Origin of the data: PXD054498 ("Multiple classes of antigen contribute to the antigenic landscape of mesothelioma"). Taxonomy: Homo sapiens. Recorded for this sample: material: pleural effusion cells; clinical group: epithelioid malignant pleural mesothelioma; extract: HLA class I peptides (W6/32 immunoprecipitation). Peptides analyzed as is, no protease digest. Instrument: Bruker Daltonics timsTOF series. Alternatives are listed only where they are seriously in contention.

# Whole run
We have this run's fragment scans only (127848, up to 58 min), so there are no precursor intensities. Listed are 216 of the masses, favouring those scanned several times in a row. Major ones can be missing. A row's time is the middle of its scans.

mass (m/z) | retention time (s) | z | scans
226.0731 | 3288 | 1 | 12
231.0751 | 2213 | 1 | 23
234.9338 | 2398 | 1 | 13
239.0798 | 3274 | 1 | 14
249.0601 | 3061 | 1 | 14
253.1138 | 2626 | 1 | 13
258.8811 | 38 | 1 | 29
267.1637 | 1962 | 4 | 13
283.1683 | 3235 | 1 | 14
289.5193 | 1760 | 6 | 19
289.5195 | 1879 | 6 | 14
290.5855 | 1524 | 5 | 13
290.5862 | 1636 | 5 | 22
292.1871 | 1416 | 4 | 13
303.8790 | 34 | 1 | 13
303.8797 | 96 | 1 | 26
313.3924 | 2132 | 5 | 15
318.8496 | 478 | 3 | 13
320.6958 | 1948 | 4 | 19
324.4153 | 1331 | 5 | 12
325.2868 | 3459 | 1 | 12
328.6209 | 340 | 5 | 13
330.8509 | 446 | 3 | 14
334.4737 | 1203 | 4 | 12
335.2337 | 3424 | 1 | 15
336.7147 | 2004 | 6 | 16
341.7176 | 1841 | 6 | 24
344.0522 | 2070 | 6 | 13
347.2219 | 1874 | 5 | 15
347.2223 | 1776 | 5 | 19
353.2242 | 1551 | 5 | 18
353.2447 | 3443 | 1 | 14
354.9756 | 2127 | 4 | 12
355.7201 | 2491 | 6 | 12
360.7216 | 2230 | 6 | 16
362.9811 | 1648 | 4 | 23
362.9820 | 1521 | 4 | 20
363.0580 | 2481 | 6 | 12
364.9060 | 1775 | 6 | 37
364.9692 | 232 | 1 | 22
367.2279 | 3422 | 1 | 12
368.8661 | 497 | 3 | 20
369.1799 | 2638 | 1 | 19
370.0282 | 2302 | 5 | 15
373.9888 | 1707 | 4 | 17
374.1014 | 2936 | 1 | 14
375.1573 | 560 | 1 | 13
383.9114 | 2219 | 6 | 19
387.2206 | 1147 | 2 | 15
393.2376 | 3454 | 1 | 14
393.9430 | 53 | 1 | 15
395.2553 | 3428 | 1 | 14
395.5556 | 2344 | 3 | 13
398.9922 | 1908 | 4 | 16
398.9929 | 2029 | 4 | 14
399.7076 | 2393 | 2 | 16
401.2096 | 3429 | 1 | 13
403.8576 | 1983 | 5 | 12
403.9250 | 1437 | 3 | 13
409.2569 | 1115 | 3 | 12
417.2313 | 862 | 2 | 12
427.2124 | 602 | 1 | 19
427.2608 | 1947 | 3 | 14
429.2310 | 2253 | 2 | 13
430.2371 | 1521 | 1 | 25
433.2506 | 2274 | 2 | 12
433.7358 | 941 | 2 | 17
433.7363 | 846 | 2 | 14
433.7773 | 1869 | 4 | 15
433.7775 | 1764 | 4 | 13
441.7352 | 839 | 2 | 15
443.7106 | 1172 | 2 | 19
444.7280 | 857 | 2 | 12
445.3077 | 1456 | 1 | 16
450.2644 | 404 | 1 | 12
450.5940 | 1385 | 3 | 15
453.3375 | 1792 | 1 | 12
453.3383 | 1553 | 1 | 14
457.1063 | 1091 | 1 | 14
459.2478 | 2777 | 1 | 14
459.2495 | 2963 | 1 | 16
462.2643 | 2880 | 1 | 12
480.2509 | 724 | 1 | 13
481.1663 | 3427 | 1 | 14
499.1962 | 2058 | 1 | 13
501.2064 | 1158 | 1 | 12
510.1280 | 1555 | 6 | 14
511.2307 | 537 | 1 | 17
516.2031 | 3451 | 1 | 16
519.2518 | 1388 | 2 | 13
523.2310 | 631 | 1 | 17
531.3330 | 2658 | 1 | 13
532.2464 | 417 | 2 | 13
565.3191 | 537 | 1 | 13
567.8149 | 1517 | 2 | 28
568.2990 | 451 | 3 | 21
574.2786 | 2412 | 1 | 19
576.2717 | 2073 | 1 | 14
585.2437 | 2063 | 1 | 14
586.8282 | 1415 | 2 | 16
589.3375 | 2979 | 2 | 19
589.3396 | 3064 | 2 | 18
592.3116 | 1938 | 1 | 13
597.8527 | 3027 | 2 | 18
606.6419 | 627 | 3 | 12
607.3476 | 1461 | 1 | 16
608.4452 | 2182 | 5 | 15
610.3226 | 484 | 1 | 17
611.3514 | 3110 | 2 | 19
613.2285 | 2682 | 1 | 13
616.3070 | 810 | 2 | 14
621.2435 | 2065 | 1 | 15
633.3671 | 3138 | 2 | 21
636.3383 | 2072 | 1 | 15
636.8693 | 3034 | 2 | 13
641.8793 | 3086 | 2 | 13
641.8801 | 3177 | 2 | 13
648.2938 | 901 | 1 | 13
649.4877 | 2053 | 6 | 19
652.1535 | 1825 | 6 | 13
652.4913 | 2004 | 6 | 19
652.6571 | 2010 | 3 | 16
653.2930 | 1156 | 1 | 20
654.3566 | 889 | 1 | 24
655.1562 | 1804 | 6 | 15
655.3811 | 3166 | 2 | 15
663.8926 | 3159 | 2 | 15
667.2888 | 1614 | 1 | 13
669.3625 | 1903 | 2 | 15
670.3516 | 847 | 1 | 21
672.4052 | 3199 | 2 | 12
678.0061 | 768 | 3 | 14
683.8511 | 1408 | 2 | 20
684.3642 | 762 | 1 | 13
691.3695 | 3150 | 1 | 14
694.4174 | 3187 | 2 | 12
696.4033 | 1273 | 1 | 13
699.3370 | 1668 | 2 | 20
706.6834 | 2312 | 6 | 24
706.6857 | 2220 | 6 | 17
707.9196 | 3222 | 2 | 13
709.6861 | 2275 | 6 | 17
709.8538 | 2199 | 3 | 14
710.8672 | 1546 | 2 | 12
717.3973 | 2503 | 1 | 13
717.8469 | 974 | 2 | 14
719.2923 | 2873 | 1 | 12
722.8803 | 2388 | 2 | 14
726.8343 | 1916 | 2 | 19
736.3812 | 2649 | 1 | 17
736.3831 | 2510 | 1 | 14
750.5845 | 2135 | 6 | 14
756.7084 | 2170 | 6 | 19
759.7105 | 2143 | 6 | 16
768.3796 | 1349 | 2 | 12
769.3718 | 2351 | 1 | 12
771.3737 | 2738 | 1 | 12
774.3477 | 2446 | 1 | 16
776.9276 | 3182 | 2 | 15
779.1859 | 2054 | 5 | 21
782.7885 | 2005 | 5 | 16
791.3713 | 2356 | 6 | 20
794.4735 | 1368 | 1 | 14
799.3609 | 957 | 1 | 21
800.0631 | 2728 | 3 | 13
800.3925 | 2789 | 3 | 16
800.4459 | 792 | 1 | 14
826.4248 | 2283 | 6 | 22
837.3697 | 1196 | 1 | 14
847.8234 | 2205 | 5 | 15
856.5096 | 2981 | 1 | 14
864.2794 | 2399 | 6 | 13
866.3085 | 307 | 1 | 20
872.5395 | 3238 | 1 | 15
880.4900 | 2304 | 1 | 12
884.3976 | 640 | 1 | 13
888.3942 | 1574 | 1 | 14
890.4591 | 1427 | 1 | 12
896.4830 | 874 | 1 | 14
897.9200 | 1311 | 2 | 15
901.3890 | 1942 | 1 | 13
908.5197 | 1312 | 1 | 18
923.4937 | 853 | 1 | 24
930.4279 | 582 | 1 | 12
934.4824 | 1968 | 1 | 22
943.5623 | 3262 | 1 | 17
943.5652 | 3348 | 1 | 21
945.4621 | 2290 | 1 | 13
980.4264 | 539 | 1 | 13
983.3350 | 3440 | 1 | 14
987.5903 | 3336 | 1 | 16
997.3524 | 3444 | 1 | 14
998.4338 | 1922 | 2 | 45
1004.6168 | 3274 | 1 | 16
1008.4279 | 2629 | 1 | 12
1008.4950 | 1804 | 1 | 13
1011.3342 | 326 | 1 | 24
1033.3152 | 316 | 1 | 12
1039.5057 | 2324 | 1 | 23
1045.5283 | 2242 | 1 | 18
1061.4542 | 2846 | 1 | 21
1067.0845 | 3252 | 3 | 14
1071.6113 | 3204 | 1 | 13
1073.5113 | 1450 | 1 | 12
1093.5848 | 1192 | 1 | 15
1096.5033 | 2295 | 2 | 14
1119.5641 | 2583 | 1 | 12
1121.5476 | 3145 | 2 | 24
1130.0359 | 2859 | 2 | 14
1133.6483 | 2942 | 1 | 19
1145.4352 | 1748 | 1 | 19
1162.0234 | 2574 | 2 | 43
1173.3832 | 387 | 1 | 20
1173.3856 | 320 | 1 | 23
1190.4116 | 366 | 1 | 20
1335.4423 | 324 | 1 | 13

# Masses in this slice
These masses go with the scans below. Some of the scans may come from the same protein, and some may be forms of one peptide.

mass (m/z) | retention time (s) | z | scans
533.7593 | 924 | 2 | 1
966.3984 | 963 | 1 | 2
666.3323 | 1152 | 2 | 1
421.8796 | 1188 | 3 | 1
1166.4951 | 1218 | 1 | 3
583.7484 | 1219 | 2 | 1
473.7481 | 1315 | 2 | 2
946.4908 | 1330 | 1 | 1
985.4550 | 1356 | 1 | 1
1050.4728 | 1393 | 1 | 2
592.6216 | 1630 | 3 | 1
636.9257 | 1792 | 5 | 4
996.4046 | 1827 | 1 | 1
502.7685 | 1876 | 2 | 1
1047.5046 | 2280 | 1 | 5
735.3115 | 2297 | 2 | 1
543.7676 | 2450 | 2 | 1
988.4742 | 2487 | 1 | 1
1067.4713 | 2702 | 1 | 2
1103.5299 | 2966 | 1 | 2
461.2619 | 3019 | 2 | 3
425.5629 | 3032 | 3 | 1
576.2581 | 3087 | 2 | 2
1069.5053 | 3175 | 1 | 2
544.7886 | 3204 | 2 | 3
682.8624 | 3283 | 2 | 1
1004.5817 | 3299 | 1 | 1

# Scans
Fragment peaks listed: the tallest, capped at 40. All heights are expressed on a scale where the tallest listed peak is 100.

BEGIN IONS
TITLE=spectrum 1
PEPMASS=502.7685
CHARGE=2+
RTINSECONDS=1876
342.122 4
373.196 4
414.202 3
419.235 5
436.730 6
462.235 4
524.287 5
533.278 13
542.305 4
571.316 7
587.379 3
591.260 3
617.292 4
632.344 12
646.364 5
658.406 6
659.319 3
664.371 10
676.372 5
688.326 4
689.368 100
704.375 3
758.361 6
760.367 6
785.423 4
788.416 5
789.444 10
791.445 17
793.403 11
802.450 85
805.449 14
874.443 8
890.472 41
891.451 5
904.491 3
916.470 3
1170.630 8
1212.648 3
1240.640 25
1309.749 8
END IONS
Peaks accounted for:
419.235: y(3) +PRF
533.278: y(4) +N
632.344: y(5) +V
689.368: y(6) +G
802.450: y(7) +L
785.423: y(7)-NH3
916.470: y(8)-NH3
Possible identities: {"AMLGVNPRF": "confident"}
Protein: GPI-anchor transamidase component PIGS (PIGS, Q96S52)

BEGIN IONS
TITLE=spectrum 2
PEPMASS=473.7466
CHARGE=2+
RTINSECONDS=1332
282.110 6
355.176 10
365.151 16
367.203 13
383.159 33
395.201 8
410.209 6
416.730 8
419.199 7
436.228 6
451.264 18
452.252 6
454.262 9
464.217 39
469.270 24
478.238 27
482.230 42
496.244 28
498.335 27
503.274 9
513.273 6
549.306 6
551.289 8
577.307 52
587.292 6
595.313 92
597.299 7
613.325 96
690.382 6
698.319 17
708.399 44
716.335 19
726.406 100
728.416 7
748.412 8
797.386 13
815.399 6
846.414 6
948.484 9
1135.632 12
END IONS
Peaks accounted for:
469.270: y(4)
613.325: y(6) +GS
726.406: y(7) +I
478.238: b(5)
716.335: b(7) +HT
815.399: b(8) +V
451.264: y(4)-H2O
595.313: y(6)-H2O
708.399: y(7)-H2O
436.228: y(8)-H2O(2+)
698.319: b(7)-H2O
797.386: b(8)-H2O
383.159: int(GSHT)
395.201: int(IGSH)
Possible identities: {"GYIGSHTVL": "confident"}
Protein: UDP-glucose 4-epimerase (GALE, Q14376)

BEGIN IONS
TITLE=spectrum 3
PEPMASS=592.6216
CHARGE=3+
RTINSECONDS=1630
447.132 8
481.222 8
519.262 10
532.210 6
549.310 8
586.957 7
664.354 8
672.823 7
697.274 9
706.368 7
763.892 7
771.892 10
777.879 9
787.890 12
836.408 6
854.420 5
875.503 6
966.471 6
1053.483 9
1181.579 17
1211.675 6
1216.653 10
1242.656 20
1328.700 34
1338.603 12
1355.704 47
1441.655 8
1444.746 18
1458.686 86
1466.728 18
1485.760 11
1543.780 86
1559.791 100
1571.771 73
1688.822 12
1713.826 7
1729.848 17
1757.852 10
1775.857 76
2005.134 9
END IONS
Peaks accounted for:
1216.653: y(9)
1444.746: y(11) +DI
1559.791: y(12) +D
1688.822: y(13) +E
447.132: b(4)
697.274: b(6) +IH
1053.483: b(9) +RSI
1181.579: b(10) +K
672.823: b(11)(2+) +Y
1458.686: b(12) +N
1571.771: b(13) +I
771.892: y(12)-NH3(2+)
836.408: y(13)-NH3(2+)
1441.655: b(12)-NH3
777.879: b(13)-NH3(2+)
1543.780: a(13)
1775.857: precursor
Possible identities: {"SEDDIHRSIKYNIW": "confident"}
Protein: YTH domain-containing family protein 2 (YTHDF2, Q9Y5A9)

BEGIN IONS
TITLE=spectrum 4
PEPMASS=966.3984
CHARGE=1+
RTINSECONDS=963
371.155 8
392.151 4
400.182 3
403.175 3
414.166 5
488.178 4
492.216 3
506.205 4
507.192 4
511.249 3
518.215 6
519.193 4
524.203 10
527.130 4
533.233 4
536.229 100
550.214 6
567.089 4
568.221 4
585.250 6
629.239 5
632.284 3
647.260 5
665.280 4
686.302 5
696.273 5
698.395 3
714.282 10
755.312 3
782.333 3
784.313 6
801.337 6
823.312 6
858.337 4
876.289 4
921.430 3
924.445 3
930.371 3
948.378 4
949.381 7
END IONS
Peaks accounted for:
536.229: y(5)
665.280: y(6) +E
585.250: b(6)
714.282: b(7) +E
801.337: b(8) +S
518.215: y(5)-H2O
647.260: y(6)-H2O
696.273: b(7)-H2O
686.302: a(7)
948.378: precursor-H2O
949.381: precursor-NH3
371.155: int(PGES)
Possible identities: {"ATEEPGESF": "confident"}
Protein: Interleukin-32 (IL32, P24001)

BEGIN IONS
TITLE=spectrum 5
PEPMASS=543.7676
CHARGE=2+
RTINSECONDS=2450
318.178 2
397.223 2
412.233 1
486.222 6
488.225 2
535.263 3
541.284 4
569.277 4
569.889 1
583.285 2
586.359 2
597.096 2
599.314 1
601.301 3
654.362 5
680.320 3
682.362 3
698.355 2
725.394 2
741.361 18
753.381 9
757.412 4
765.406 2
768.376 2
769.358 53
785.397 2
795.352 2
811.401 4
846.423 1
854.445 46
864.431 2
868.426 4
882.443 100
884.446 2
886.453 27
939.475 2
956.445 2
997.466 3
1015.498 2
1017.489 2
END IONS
Peaks accounted for:
318.178: y(2) +LW
601.301: y(4) +PW
757.412: y(5) +R
886.453: y(6) +E
1015.498: y(7) +E
486.222: b(4)
583.285: b(5) +P
769.358: b(6) +W
882.443: b(7) +L
868.426: y(6)-H2O
997.466: y(7)-H2O
864.431: b(7)-H2O
741.361: a(6)
854.445: a(7)
535.263: precursor-NH3(2+)
397.223: int(PWL)
569.277: int(ERPW)
Possible identities: {"AEERPWLW": "confident"}
Protein: Calnexin (CANX, P27824)

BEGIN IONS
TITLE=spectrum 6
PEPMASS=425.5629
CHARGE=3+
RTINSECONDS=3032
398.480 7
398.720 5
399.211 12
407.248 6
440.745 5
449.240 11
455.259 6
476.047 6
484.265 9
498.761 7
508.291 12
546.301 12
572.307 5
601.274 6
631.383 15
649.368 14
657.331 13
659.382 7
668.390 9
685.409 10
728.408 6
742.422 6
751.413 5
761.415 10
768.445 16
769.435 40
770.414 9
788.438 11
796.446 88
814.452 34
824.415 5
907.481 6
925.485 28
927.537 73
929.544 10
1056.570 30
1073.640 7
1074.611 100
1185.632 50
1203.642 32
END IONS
Peaks accounted for:
685.409: y(5)
814.452: y(6) +E
927.537: y(7) +L
1074.611: y(8) +F
1203.642: y(9) +E
498.761: b(8)(2+)
668.390: y(5)-NH3
796.446: y(6)-H2O
398.720: y(6)-H2O(2+)
399.211: y(6)-NH3(2+)
455.259: y(7)-H2O(2+)
1185.632: y(9)-H2O
546.301: b(9)-H2O(2+)
407.248: int(RLH)
Possible identities: {"AEFLERLHLF": "confident"}
Protein: Paraneoplastic antigen Ma1 (PNMA1, Q8ND90)

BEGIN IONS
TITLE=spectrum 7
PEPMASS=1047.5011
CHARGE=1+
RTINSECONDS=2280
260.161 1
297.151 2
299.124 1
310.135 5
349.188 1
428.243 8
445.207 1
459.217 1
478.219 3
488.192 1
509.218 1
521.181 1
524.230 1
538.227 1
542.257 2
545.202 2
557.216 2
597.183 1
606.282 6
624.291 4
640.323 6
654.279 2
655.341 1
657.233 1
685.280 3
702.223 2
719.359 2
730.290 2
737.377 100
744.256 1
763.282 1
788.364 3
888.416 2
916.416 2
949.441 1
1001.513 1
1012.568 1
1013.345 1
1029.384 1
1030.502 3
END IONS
Peaks accounted for:
260.161: y(2) +QL
428.243: y(4) +PA
640.323: y(6) +PD
737.377: y(7) +P
788.364: b(7)
916.416: b(8) +Q
719.359: y(7)-H2O
888.416: a(8)
1030.502: precursor-NH3
297.151: int(PAQ)
310.135: int(PPD)
478.219: int(PPDPA)
606.282: int(PPDPAQ)
Possible identities: {"FYPPDPAQL": "confident"}
Protein: Band 4.1-like protein 3 (EPB41L3, Q9Y2J2) (or a close relative)

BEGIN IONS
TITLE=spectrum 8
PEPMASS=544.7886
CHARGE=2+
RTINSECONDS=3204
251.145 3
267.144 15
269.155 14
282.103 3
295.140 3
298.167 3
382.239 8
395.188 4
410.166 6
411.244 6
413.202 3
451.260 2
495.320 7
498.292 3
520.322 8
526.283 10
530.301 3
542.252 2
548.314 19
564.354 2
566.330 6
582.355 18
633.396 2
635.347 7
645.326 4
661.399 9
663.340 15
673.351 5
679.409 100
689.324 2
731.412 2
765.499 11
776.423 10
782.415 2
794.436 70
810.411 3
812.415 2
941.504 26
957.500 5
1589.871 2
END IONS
Peaks accounted for:
269.155: y(2) +HL
382.239: y(3) +L
495.320: y(4) +L
582.355: y(5) +S
679.409: y(6) +P
794.436: y(7) +D
941.504: y(8) +F
295.140: b(2) +FF
410.166: b(3) +D
957.500: b(8)
251.145: y(2)-H2O
564.354: y(5)-H2O
661.399: y(6)-H2O
776.423: y(7)-H2O
689.324: b(6)-H2O
267.144: a(2)
413.202: int(DPSL)
451.260: int(SLLH)
548.314: int(PSLLH)
Possible identities: {"FFDPSLLHL": "confident"}
Protein: GPI-anchor transamidase component PIGS (PIGS, Q96S52)

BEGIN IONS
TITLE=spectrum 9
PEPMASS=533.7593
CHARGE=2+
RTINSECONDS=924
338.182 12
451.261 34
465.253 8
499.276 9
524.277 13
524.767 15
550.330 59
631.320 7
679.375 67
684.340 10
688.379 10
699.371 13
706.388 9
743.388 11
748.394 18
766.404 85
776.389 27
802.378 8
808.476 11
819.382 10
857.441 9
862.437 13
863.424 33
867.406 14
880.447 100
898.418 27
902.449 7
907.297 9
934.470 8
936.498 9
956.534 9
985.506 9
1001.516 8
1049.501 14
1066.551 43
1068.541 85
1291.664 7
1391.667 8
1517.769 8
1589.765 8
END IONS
Peaks accounted for:
338.182: y(2) +RY
451.261: y(3) +I
550.330: y(4) +V
679.375: y(5) +E
766.404: y(6) +S
880.447: y(7) +N
748.394: y(6)-H2O
862.437: y(7)-H2O
863.424: y(7)-NH3
Possible identities: {"GENSEVIRY": "confident"}
Protein: Low-density lipoprotein receptor-related protein 2 (LRP2, P98164)

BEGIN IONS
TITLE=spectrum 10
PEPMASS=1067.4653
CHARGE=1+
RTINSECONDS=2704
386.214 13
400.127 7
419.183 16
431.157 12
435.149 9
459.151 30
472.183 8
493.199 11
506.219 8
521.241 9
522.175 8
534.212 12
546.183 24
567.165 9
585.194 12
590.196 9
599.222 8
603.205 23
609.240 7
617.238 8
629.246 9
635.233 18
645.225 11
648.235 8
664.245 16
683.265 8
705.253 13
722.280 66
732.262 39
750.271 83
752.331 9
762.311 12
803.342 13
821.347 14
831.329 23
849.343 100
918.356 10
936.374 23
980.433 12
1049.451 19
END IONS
Peaks accounted for:
980.433: y(9)
431.157: b(4)
546.183: b(5) +D
603.205: b(6) +G
750.271: b(7) +F
849.343: b(8) +V
936.374: b(9) +S
585.194: b(6)-H2O
732.262: b(7)-H2O
831.329: b(8)-H2O
918.356: b(9)-H2O
722.280: a(7)
821.347: a(8)
1049.451: precursor-H2O
419.183: int(DGFV)
435.149: int(DDGF)
459.151: int(PMDD)
Possible identities: {"SPMDDGFVSL": "confident"}
Protein: Protein farnesyltransferase/geranylgeranyltransferase type-1 subunit alpha (FNTA, P49354)

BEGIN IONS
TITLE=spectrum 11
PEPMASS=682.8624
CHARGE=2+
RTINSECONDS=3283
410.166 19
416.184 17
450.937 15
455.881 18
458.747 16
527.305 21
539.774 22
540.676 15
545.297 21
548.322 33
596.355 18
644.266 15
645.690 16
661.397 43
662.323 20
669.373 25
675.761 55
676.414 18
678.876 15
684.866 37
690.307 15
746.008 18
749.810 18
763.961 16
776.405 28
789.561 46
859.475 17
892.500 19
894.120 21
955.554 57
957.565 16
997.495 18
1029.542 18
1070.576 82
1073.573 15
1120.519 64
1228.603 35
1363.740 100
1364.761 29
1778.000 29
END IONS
Compared with scan 8, the neutral mass is about 276.15 Da heavier. Shared peaks include that scan's b(3). Moved by the same mass: scan 8's y(2) to 545.297 (y(4) here), y(6) to 955.554 (y(8) here).
Peaks accounted for:
545.297: y(4)
955.554: y(8)
410.166: b(3) +FFD
1070.576: b(9)
527.305: y(4)-H2O
Possible identities: {"FFDPSLLHLLY": "probable"}
Protein: GPI-anchor transamidase component PIGS (PIGS, Q96S52)

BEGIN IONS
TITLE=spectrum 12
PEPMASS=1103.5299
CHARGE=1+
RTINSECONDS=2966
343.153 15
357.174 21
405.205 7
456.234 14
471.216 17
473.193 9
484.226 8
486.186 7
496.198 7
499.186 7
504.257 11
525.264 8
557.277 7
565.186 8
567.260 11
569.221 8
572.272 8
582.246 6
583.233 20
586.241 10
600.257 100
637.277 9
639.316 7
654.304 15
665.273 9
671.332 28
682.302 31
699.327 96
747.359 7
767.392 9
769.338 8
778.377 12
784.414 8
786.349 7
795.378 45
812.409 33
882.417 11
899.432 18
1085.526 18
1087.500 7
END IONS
Peaks accounted for:
405.205: y(3) +LSW
747.359: y(6) +NEV
357.174: b(3) +NEI
471.216: b(4) +N
600.257: b(5) +E
699.327: b(6) +V
812.409: b(7) +L
899.432: b(8) +S
582.246: b(5)-H2O
583.233: b(5)-NH3
682.302: b(6)-NH3
795.378: b(7)-NH3
882.417: b(8)-NH3
671.332: a(6)
784.414: a(7)
1085.526: precursor-H2O
343.153: int(NEV)
456.234: int(INEV)
Possible identities: {"NEINEVLSW": "confident"}
Protein: MSL complex subunit 3 (MSL3, Q8N5Y2) (or a close relative)

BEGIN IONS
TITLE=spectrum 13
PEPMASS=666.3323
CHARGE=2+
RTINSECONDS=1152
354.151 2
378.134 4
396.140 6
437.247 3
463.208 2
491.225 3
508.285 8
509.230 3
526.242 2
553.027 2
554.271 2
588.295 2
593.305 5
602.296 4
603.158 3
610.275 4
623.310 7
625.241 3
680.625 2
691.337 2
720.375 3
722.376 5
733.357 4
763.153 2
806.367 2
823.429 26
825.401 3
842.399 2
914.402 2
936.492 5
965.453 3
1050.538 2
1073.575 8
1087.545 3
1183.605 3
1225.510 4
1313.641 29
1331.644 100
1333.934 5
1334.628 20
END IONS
Peaks accounted for:
437.247: y(3) +RVY
508.285: y(4) +A
623.310: y(5) +D
722.376: y(6) +V
823.429: y(7) +T
936.492: y(8) +L
1073.575: y(9) +H
396.140: b(3) +EEH
509.230: b(4) +L
610.275: b(5) +T
526.242: b(9)(2+)
593.305: y(10)-NH3(2+)
378.134: b(3)-H2O
491.225: b(4)-H2O
691.337: b(6)-H2O
806.367: b(7)-H2O
1331.644: precursor
Possible identities: {"EEHLTVDARVY": "confident"}
Protein: ADP-sugar pyrophosphatase (NUDT5, Q9UKK9)

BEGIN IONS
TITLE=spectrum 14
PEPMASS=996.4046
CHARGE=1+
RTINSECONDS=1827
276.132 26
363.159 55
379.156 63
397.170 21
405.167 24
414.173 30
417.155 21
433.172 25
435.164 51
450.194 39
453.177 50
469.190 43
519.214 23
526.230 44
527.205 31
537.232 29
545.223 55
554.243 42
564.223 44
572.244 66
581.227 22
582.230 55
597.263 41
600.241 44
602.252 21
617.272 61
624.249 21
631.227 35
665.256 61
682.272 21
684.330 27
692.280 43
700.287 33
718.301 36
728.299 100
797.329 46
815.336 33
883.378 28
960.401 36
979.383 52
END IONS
Peaks accounted for:
397.170: y(3) +QSY
718.301: y(6) +SSF
453.177: b(4)
600.241: b(5) +F
728.299: b(6) +Q
815.336: b(7) +S
379.156: y(3)-H2O
526.230: y(4)-H2O
527.205: y(4)-NH3
700.287: y(6)-H2O
435.164: b(4)-H2O
582.230: b(5)-H2O
797.329: b(7)-H2O
572.244: a(5)
979.383: precursor-NH3
363.159: int(SFQ)
450.194: int(SSFQ)
Possible identities: {"FMSSFQSY": "confident"}
Protein: Interleukin-32 (IL32, P24001)

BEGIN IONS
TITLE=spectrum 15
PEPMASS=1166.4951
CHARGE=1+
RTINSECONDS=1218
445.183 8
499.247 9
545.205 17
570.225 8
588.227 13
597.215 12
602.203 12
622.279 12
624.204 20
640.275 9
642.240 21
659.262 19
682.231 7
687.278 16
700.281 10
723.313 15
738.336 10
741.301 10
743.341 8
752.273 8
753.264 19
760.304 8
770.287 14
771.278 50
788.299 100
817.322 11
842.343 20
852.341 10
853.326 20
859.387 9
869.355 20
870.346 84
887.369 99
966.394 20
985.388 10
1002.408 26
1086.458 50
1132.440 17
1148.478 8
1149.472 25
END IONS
Peaks accounted for:
622.279: y(5)
723.313: y(6) +T
852.341: y(7) +E
966.394: y(8) +N
545.205: b(5)
659.262: b(6) +N
788.299: b(7) +E
887.369: b(8) +V
642.240: b(6)-NH3
770.287: b(7)-H2O
771.278: b(7)-NH3
869.355: b(8)-H2O
870.346: b(8)-NH3
760.304: a(7)
1148.478: precursor-H2O
1149.472: precursor-NH3
Possible identities: {"AENETNEVNF": "confident"}
Protein: Elongin-C (ELOC, Q15369)

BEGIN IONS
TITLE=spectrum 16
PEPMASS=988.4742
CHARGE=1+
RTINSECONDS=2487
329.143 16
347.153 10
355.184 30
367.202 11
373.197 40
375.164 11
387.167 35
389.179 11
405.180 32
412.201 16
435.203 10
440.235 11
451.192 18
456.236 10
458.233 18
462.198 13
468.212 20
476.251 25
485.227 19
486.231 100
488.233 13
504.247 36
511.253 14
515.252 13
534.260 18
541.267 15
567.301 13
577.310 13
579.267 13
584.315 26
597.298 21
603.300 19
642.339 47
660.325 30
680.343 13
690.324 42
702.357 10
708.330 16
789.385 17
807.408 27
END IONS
Peaks accounted for:
329.143: y(2) +FY
485.227: y(4) +VG
584.315: y(5) +V
405.180: b(4)
504.247: b(5) +V
603.300: b(6) +V
660.325: b(7) +G
807.408: b(8) +F
387.167: b(4)-H2O
486.231: b(5)-H2O
642.339: b(7)-H2O
789.385: b(8)-H2O
476.251: a(5)
Possible identities: {"MVSSVVGFY": "confident"}
Protein: Limb region 1 protein homolog (LMBR1, Q8WVP7) (or a close relative)

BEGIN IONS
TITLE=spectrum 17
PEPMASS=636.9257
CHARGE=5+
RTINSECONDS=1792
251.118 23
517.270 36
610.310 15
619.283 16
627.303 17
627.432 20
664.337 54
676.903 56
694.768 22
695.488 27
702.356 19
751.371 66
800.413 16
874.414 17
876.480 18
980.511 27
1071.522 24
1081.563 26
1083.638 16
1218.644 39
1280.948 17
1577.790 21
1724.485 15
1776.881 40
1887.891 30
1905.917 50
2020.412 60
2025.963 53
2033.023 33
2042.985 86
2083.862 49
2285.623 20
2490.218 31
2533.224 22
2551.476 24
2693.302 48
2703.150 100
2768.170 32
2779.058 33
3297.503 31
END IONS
Peaks accounted for: nothing assigned
Possible identities: unidentified

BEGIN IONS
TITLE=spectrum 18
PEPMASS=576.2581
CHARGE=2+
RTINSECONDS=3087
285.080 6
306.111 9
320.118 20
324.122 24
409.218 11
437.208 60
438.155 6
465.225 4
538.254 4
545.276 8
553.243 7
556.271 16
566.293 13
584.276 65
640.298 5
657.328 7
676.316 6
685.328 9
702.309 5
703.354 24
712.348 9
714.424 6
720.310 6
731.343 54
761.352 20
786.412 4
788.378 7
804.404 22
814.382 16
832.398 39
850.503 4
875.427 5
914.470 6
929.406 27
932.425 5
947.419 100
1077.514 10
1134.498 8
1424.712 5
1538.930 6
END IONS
Peaks accounted for:
320.118: y(2) +DW
324.122: b(3) +GEH
437.208: b(4) +L
584.276: b(5) +F
731.343: b(6) +F
832.398: b(7) +T
947.419: b(8) +D
306.111: b(3)-H2O
814.382: b(7)-H2O
929.406: b(8)-H2O
409.218: a(4)
703.354: a(6)
804.404: a(7)
545.276: int(HLFF)
Possible identities: {"GEHLFFTDW": "confident"}
Protein: Low-density lipoprotein receptor-related protein 2 (LRP2, P98164)

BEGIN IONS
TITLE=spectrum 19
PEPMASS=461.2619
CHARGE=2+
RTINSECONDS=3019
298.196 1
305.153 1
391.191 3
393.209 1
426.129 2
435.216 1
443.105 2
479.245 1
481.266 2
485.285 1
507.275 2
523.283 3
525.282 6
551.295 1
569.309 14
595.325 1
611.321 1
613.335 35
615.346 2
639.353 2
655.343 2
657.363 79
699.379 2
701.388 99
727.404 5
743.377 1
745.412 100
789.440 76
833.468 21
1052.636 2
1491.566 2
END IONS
Peaks accounted for: nothing assigned
Possible identities: not identified

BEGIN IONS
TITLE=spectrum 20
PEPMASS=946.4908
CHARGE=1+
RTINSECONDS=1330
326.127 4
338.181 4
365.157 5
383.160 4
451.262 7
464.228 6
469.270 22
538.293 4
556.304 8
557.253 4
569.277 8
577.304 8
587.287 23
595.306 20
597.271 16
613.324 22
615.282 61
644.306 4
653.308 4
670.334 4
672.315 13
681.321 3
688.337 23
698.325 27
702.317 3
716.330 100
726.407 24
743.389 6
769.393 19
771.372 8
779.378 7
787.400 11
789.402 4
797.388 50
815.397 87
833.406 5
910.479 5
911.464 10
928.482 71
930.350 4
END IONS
Same neutral mass as scan 2, at another charge and at about the same time. Shared peaks include that scan's b(7), b(8), y(4), y(6) and y(7).
Peaks accounted for:
469.270: y(4)
556.304: y(5) +S
613.324: y(6) +G
726.407: y(7) +I
615.282: b(6)
716.330: b(7) +T
815.397: b(8) +V
451.262: y(4)-H2O
538.293: y(5)-H2O
597.271: b(6)-H2O
698.325: b(7)-H2O
797.388: b(8)-H2O
587.287: a(6)
688.337: a(7)
787.400: a(8)
928.482: precursor-H2O
338.181: int(HTV)
383.160: int(GSHT)
Possible identities: {"GYIGSHTVL": "confident"}
Protein: UDP-glucose 4-epimerase (GALE, Q14376)

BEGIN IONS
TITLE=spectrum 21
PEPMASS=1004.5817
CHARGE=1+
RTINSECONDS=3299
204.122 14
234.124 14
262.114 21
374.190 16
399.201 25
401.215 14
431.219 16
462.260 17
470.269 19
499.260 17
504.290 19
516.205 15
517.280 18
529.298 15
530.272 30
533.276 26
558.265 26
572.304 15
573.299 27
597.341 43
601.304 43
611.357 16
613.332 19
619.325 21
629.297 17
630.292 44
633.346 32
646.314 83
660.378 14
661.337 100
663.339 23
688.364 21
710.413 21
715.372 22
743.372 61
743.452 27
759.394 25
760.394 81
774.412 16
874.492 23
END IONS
Peaks accounted for:
431.219: b(4)
661.337: b(6) +VM
760.394: b(7) +V
633.346: a(6)
Possible identities: {"VYPAVMVLL": "probable"}
Protein: Limb region 1 protein homolog (LMBR1, Q8WVP7)

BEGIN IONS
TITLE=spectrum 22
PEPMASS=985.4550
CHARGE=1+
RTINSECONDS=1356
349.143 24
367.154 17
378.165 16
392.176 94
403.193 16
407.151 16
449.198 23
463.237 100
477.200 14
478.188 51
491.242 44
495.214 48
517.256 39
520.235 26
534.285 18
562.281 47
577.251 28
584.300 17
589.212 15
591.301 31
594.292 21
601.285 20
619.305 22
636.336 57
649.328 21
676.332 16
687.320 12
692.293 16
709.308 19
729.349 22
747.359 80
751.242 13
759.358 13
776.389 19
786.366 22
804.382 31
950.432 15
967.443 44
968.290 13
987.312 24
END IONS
Peaks accounted for:
367.154: y(3) +QGY
495.214: y(5) +AG
594.292: y(6) +V
709.308: y(7) +D
392.176: b(3) +LYD
491.242: b(4) +V
562.281: b(5) +A
619.305: b(6) +G
747.359: b(7) +Q
804.382: b(8) +G
349.143: y(3)-H2O
407.151: y(4)-NH3
478.188: y(5)-NH3
577.251: y(6)-NH3
692.293: y(7)-NH3
601.285: b(6)-H2O
729.349: b(7)-H2O
786.366: b(8)-H2O
534.285: a(5)
591.301: a(6)
776.389: a(8)
967.443: precursor-H2O
378.165: int(YDV)
449.198: int(YDVA)
Possible identities: {"LYDVAGQGY": "confident"}
Protein: Serine/threonine-protein phosphatase 2A regulatory subunit B'' subunit gamma (PPP2R3C, Q969Q6)

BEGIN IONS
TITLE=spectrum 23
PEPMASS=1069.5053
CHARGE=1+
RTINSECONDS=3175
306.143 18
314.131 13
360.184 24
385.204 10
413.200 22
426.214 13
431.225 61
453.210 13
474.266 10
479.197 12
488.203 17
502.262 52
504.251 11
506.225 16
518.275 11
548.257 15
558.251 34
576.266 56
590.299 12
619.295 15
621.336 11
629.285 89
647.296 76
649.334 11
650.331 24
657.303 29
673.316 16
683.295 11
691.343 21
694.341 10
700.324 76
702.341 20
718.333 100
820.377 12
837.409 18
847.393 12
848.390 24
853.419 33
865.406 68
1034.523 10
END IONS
Peaks accounted for:
657.303: y(5)
853.419: y(7) +PV
314.131: b(3) +SEP
413.200: b(4) +V
576.266: b(5) +Y
647.296: b(6) +A
718.333: b(7) +A
865.406: b(8) +F
558.251: b(5)-H2O
629.285: b(6)-H2O
700.324: b(7)-H2O
847.393: b(8)-H2O
385.204: a(4)
619.295: a(6)
837.409: a(8)
306.143: int(YAA)
360.184: int(PVY)
431.225: int(PVYA)
453.210: int(YAAF)
502.262: int(PVYAA)
649.334: int(PVYAAF)
Possible identities: {"SEPVYAAFW": "probable"}
Protein: Tripartite motif-containing protein 16-like protein (TRIM16L, Q309B1) (or a close relative)

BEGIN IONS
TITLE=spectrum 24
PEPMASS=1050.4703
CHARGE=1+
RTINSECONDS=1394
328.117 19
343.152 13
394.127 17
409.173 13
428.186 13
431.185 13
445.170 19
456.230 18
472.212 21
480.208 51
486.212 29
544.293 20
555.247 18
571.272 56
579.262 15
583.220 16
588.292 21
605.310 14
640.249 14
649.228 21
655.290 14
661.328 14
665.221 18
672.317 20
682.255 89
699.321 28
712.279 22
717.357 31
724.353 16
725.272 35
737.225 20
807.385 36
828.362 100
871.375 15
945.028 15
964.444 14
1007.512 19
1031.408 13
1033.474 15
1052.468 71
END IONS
Peaks accounted for:
480.208: y(4)
579.262: y(5) +V
807.385: y(7) +VE
343.152: b(3) +NEV
472.212: b(4) +E
571.272: b(5) +V
699.321: b(6) +Q
828.362: b(7) +E
1033.474: precursor-NH3
486.212: int(EVQE)
Possible identities: {"NEVEVQEGF": "confident"}
Protein: Activating signal cointegrator 1 complex subunit 1 (ASCC1, Q8N9N2)

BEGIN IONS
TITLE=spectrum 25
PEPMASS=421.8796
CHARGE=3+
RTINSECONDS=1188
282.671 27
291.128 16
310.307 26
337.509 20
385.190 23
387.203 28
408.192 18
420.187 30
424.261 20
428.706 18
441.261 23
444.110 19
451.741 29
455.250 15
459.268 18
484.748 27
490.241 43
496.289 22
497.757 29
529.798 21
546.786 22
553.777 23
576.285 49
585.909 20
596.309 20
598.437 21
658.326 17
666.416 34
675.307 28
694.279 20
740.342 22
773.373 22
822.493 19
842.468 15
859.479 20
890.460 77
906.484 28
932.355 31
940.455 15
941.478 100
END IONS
Peaks accounted for: nothing assigned
Possible identities: no peptide assigned

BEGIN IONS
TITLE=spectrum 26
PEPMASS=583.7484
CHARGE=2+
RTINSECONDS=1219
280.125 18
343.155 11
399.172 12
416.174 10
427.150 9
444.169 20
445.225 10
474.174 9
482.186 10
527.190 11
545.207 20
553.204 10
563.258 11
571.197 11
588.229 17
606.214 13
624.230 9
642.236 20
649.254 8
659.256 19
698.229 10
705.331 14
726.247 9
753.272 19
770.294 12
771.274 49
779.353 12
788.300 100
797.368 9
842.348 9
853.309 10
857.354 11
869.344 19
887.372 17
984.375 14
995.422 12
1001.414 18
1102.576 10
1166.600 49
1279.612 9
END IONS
The same neutral mass as scan 15, at another charge and at about the same time. Recurring here: that scan's b(5), b(6), b(7) and b(8).
Peaks accounted for:
280.125: y(2) +NF
444.169: b(4)
545.207: b(5) +T
659.256: b(6) +N
788.300: b(7) +E
887.372: b(8) +V
1001.414: b(9) +N
705.331: y(6)-H2O
427.150: b(4)-NH3
527.190: b(5)-H2O
642.236: b(6)-NH3
770.294: b(7)-H2O
771.274: b(7)-NH3
869.344: b(8)-H2O
984.375: b(9)-NH3
416.174: a(4)
343.155: int(NEV)
474.174: int(ENET)
Possible identities: {"AENETNEVNF": "confident"}
Protein: Elongin-C (ELOC, Q15369)

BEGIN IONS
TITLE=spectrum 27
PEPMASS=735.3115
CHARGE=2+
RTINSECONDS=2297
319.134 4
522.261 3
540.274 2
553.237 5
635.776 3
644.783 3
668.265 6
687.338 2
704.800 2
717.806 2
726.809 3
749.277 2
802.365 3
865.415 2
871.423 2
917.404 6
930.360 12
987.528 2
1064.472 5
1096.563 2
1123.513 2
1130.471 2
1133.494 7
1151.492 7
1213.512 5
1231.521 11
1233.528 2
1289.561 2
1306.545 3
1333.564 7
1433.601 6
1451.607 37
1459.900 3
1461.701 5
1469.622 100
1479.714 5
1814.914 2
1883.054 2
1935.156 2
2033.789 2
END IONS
Peaks accounted for:
319.134: y(2) +HY
553.237: y(4) +FS
668.265: y(5) +D
930.360: y(7) +FD
1130.471: y(9) +SI
1231.521: y(10) +T
540.274: b(5)
687.338: b(6) +F
802.365: b(7) +D
917.404: b(8) +D
1064.472: b(9) +F
1151.492: b(10) +S
644.783: b(11)(2+) +H
1213.512: y(10)-H2O
522.261: b(5)-H2O
1133.494: b(10)-H2O
635.776: b(11)-H2O(2+)
1123.513: a(10)
726.809: precursor-NH3(2+)
1469.622: precursor
Possible identities: {"HTTSIFDDFSHY": "confident"}
Protein: YTH domain-containing family protein 2 (YTHDF2, Q9Y5A9)

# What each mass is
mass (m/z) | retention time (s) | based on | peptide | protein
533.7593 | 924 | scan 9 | GENSEVIRY | LRP2
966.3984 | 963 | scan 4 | ATEEPGESF | IL32
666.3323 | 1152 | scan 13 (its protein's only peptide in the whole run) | EEHLTVDARVY | NUDT5 (rests on one peptide)
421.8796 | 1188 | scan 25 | no label | -
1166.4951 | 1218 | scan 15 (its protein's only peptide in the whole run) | AENETNEVNF | ELOC (rests on one peptide)
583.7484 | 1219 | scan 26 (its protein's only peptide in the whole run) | AENETNEVNF | ELOC (rests on one peptide)
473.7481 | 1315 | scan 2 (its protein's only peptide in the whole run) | GYIGSHTVL | GALE (rests on one peptide)
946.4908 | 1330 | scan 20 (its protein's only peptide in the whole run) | GYIGSHTVL | GALE (rests on one peptide)
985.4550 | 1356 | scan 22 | LYDVAGQGY | PPP2R3C
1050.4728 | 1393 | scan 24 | NEVEVQEGF | ASCC1
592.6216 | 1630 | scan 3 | SEDDIHRSIKYNIW | YTHDF2
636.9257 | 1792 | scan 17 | no label | -
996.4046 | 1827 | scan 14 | FMSSFQSY | IL32
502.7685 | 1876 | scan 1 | AMLGVNPRF | PIGS
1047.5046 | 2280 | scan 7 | FYPPDPAQL | EPB41L3 (or a close relative)
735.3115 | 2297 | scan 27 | HTTSIFDDFSHY | YTHDF2
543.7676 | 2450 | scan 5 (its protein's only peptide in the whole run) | AEERPWLW | CANX (rests on one peptide)
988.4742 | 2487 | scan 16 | MVSSVVGFY | LMBR1 (or a close relative)
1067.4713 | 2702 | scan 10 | SPMDDGFVSL | FNTA
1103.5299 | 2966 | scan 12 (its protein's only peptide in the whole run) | NEINEVLSW | MSL3 (or a close relative) (rests on one peptide)
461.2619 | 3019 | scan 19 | no label | -
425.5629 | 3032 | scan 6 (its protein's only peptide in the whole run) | AEFLERLHLF | PNMA1 (rests on one peptide)
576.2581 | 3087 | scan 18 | GEHLFFTDW | LRP2
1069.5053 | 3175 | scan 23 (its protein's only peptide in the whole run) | SEPVYAAFW | TRIM16L (or a close relative) (rests on one peptide)
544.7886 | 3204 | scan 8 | FFDPSLLHL | PIGS
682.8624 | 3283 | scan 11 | FFDPSLLHLLY | PIGS
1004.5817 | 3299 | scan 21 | VYPAVMVLL | LMBR1

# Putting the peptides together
- Scans 1, 8 and 11: 3 peptides of GPI-anchor transamidase component PIGS (PIGS, Q96S52). These scans cover residues 278-286 and 502-512 of its 555 residues.
- Scans 3 and 27: 2 peptides of YTH domain-containing family protein 2 (YTHDF2, Q9Y5A9). These scans cover residues 419-432 and 549-560 of its 579 residues.
- Scans 4 and 14: 2 peptides of Interleukin-32 (IL32, P24001). These scans cover residues 142-150 and 205-212 of its 234 residues.
- Scans 9 and 18: 2 peptides of Low-density lipoprotein receptor-related protein 2 (LRP2, P98164). These scans cover residues 923-931 and 2265-2273 of its 4655 residues.
- Scans 16 and 21: 2 peptides of Limb region 1 protein homolog (LMBR1, Q8WVP7). These scans cover residues 293-301 and 359-367 of its 490 residues. 1 of the peptides could also come from a close relative.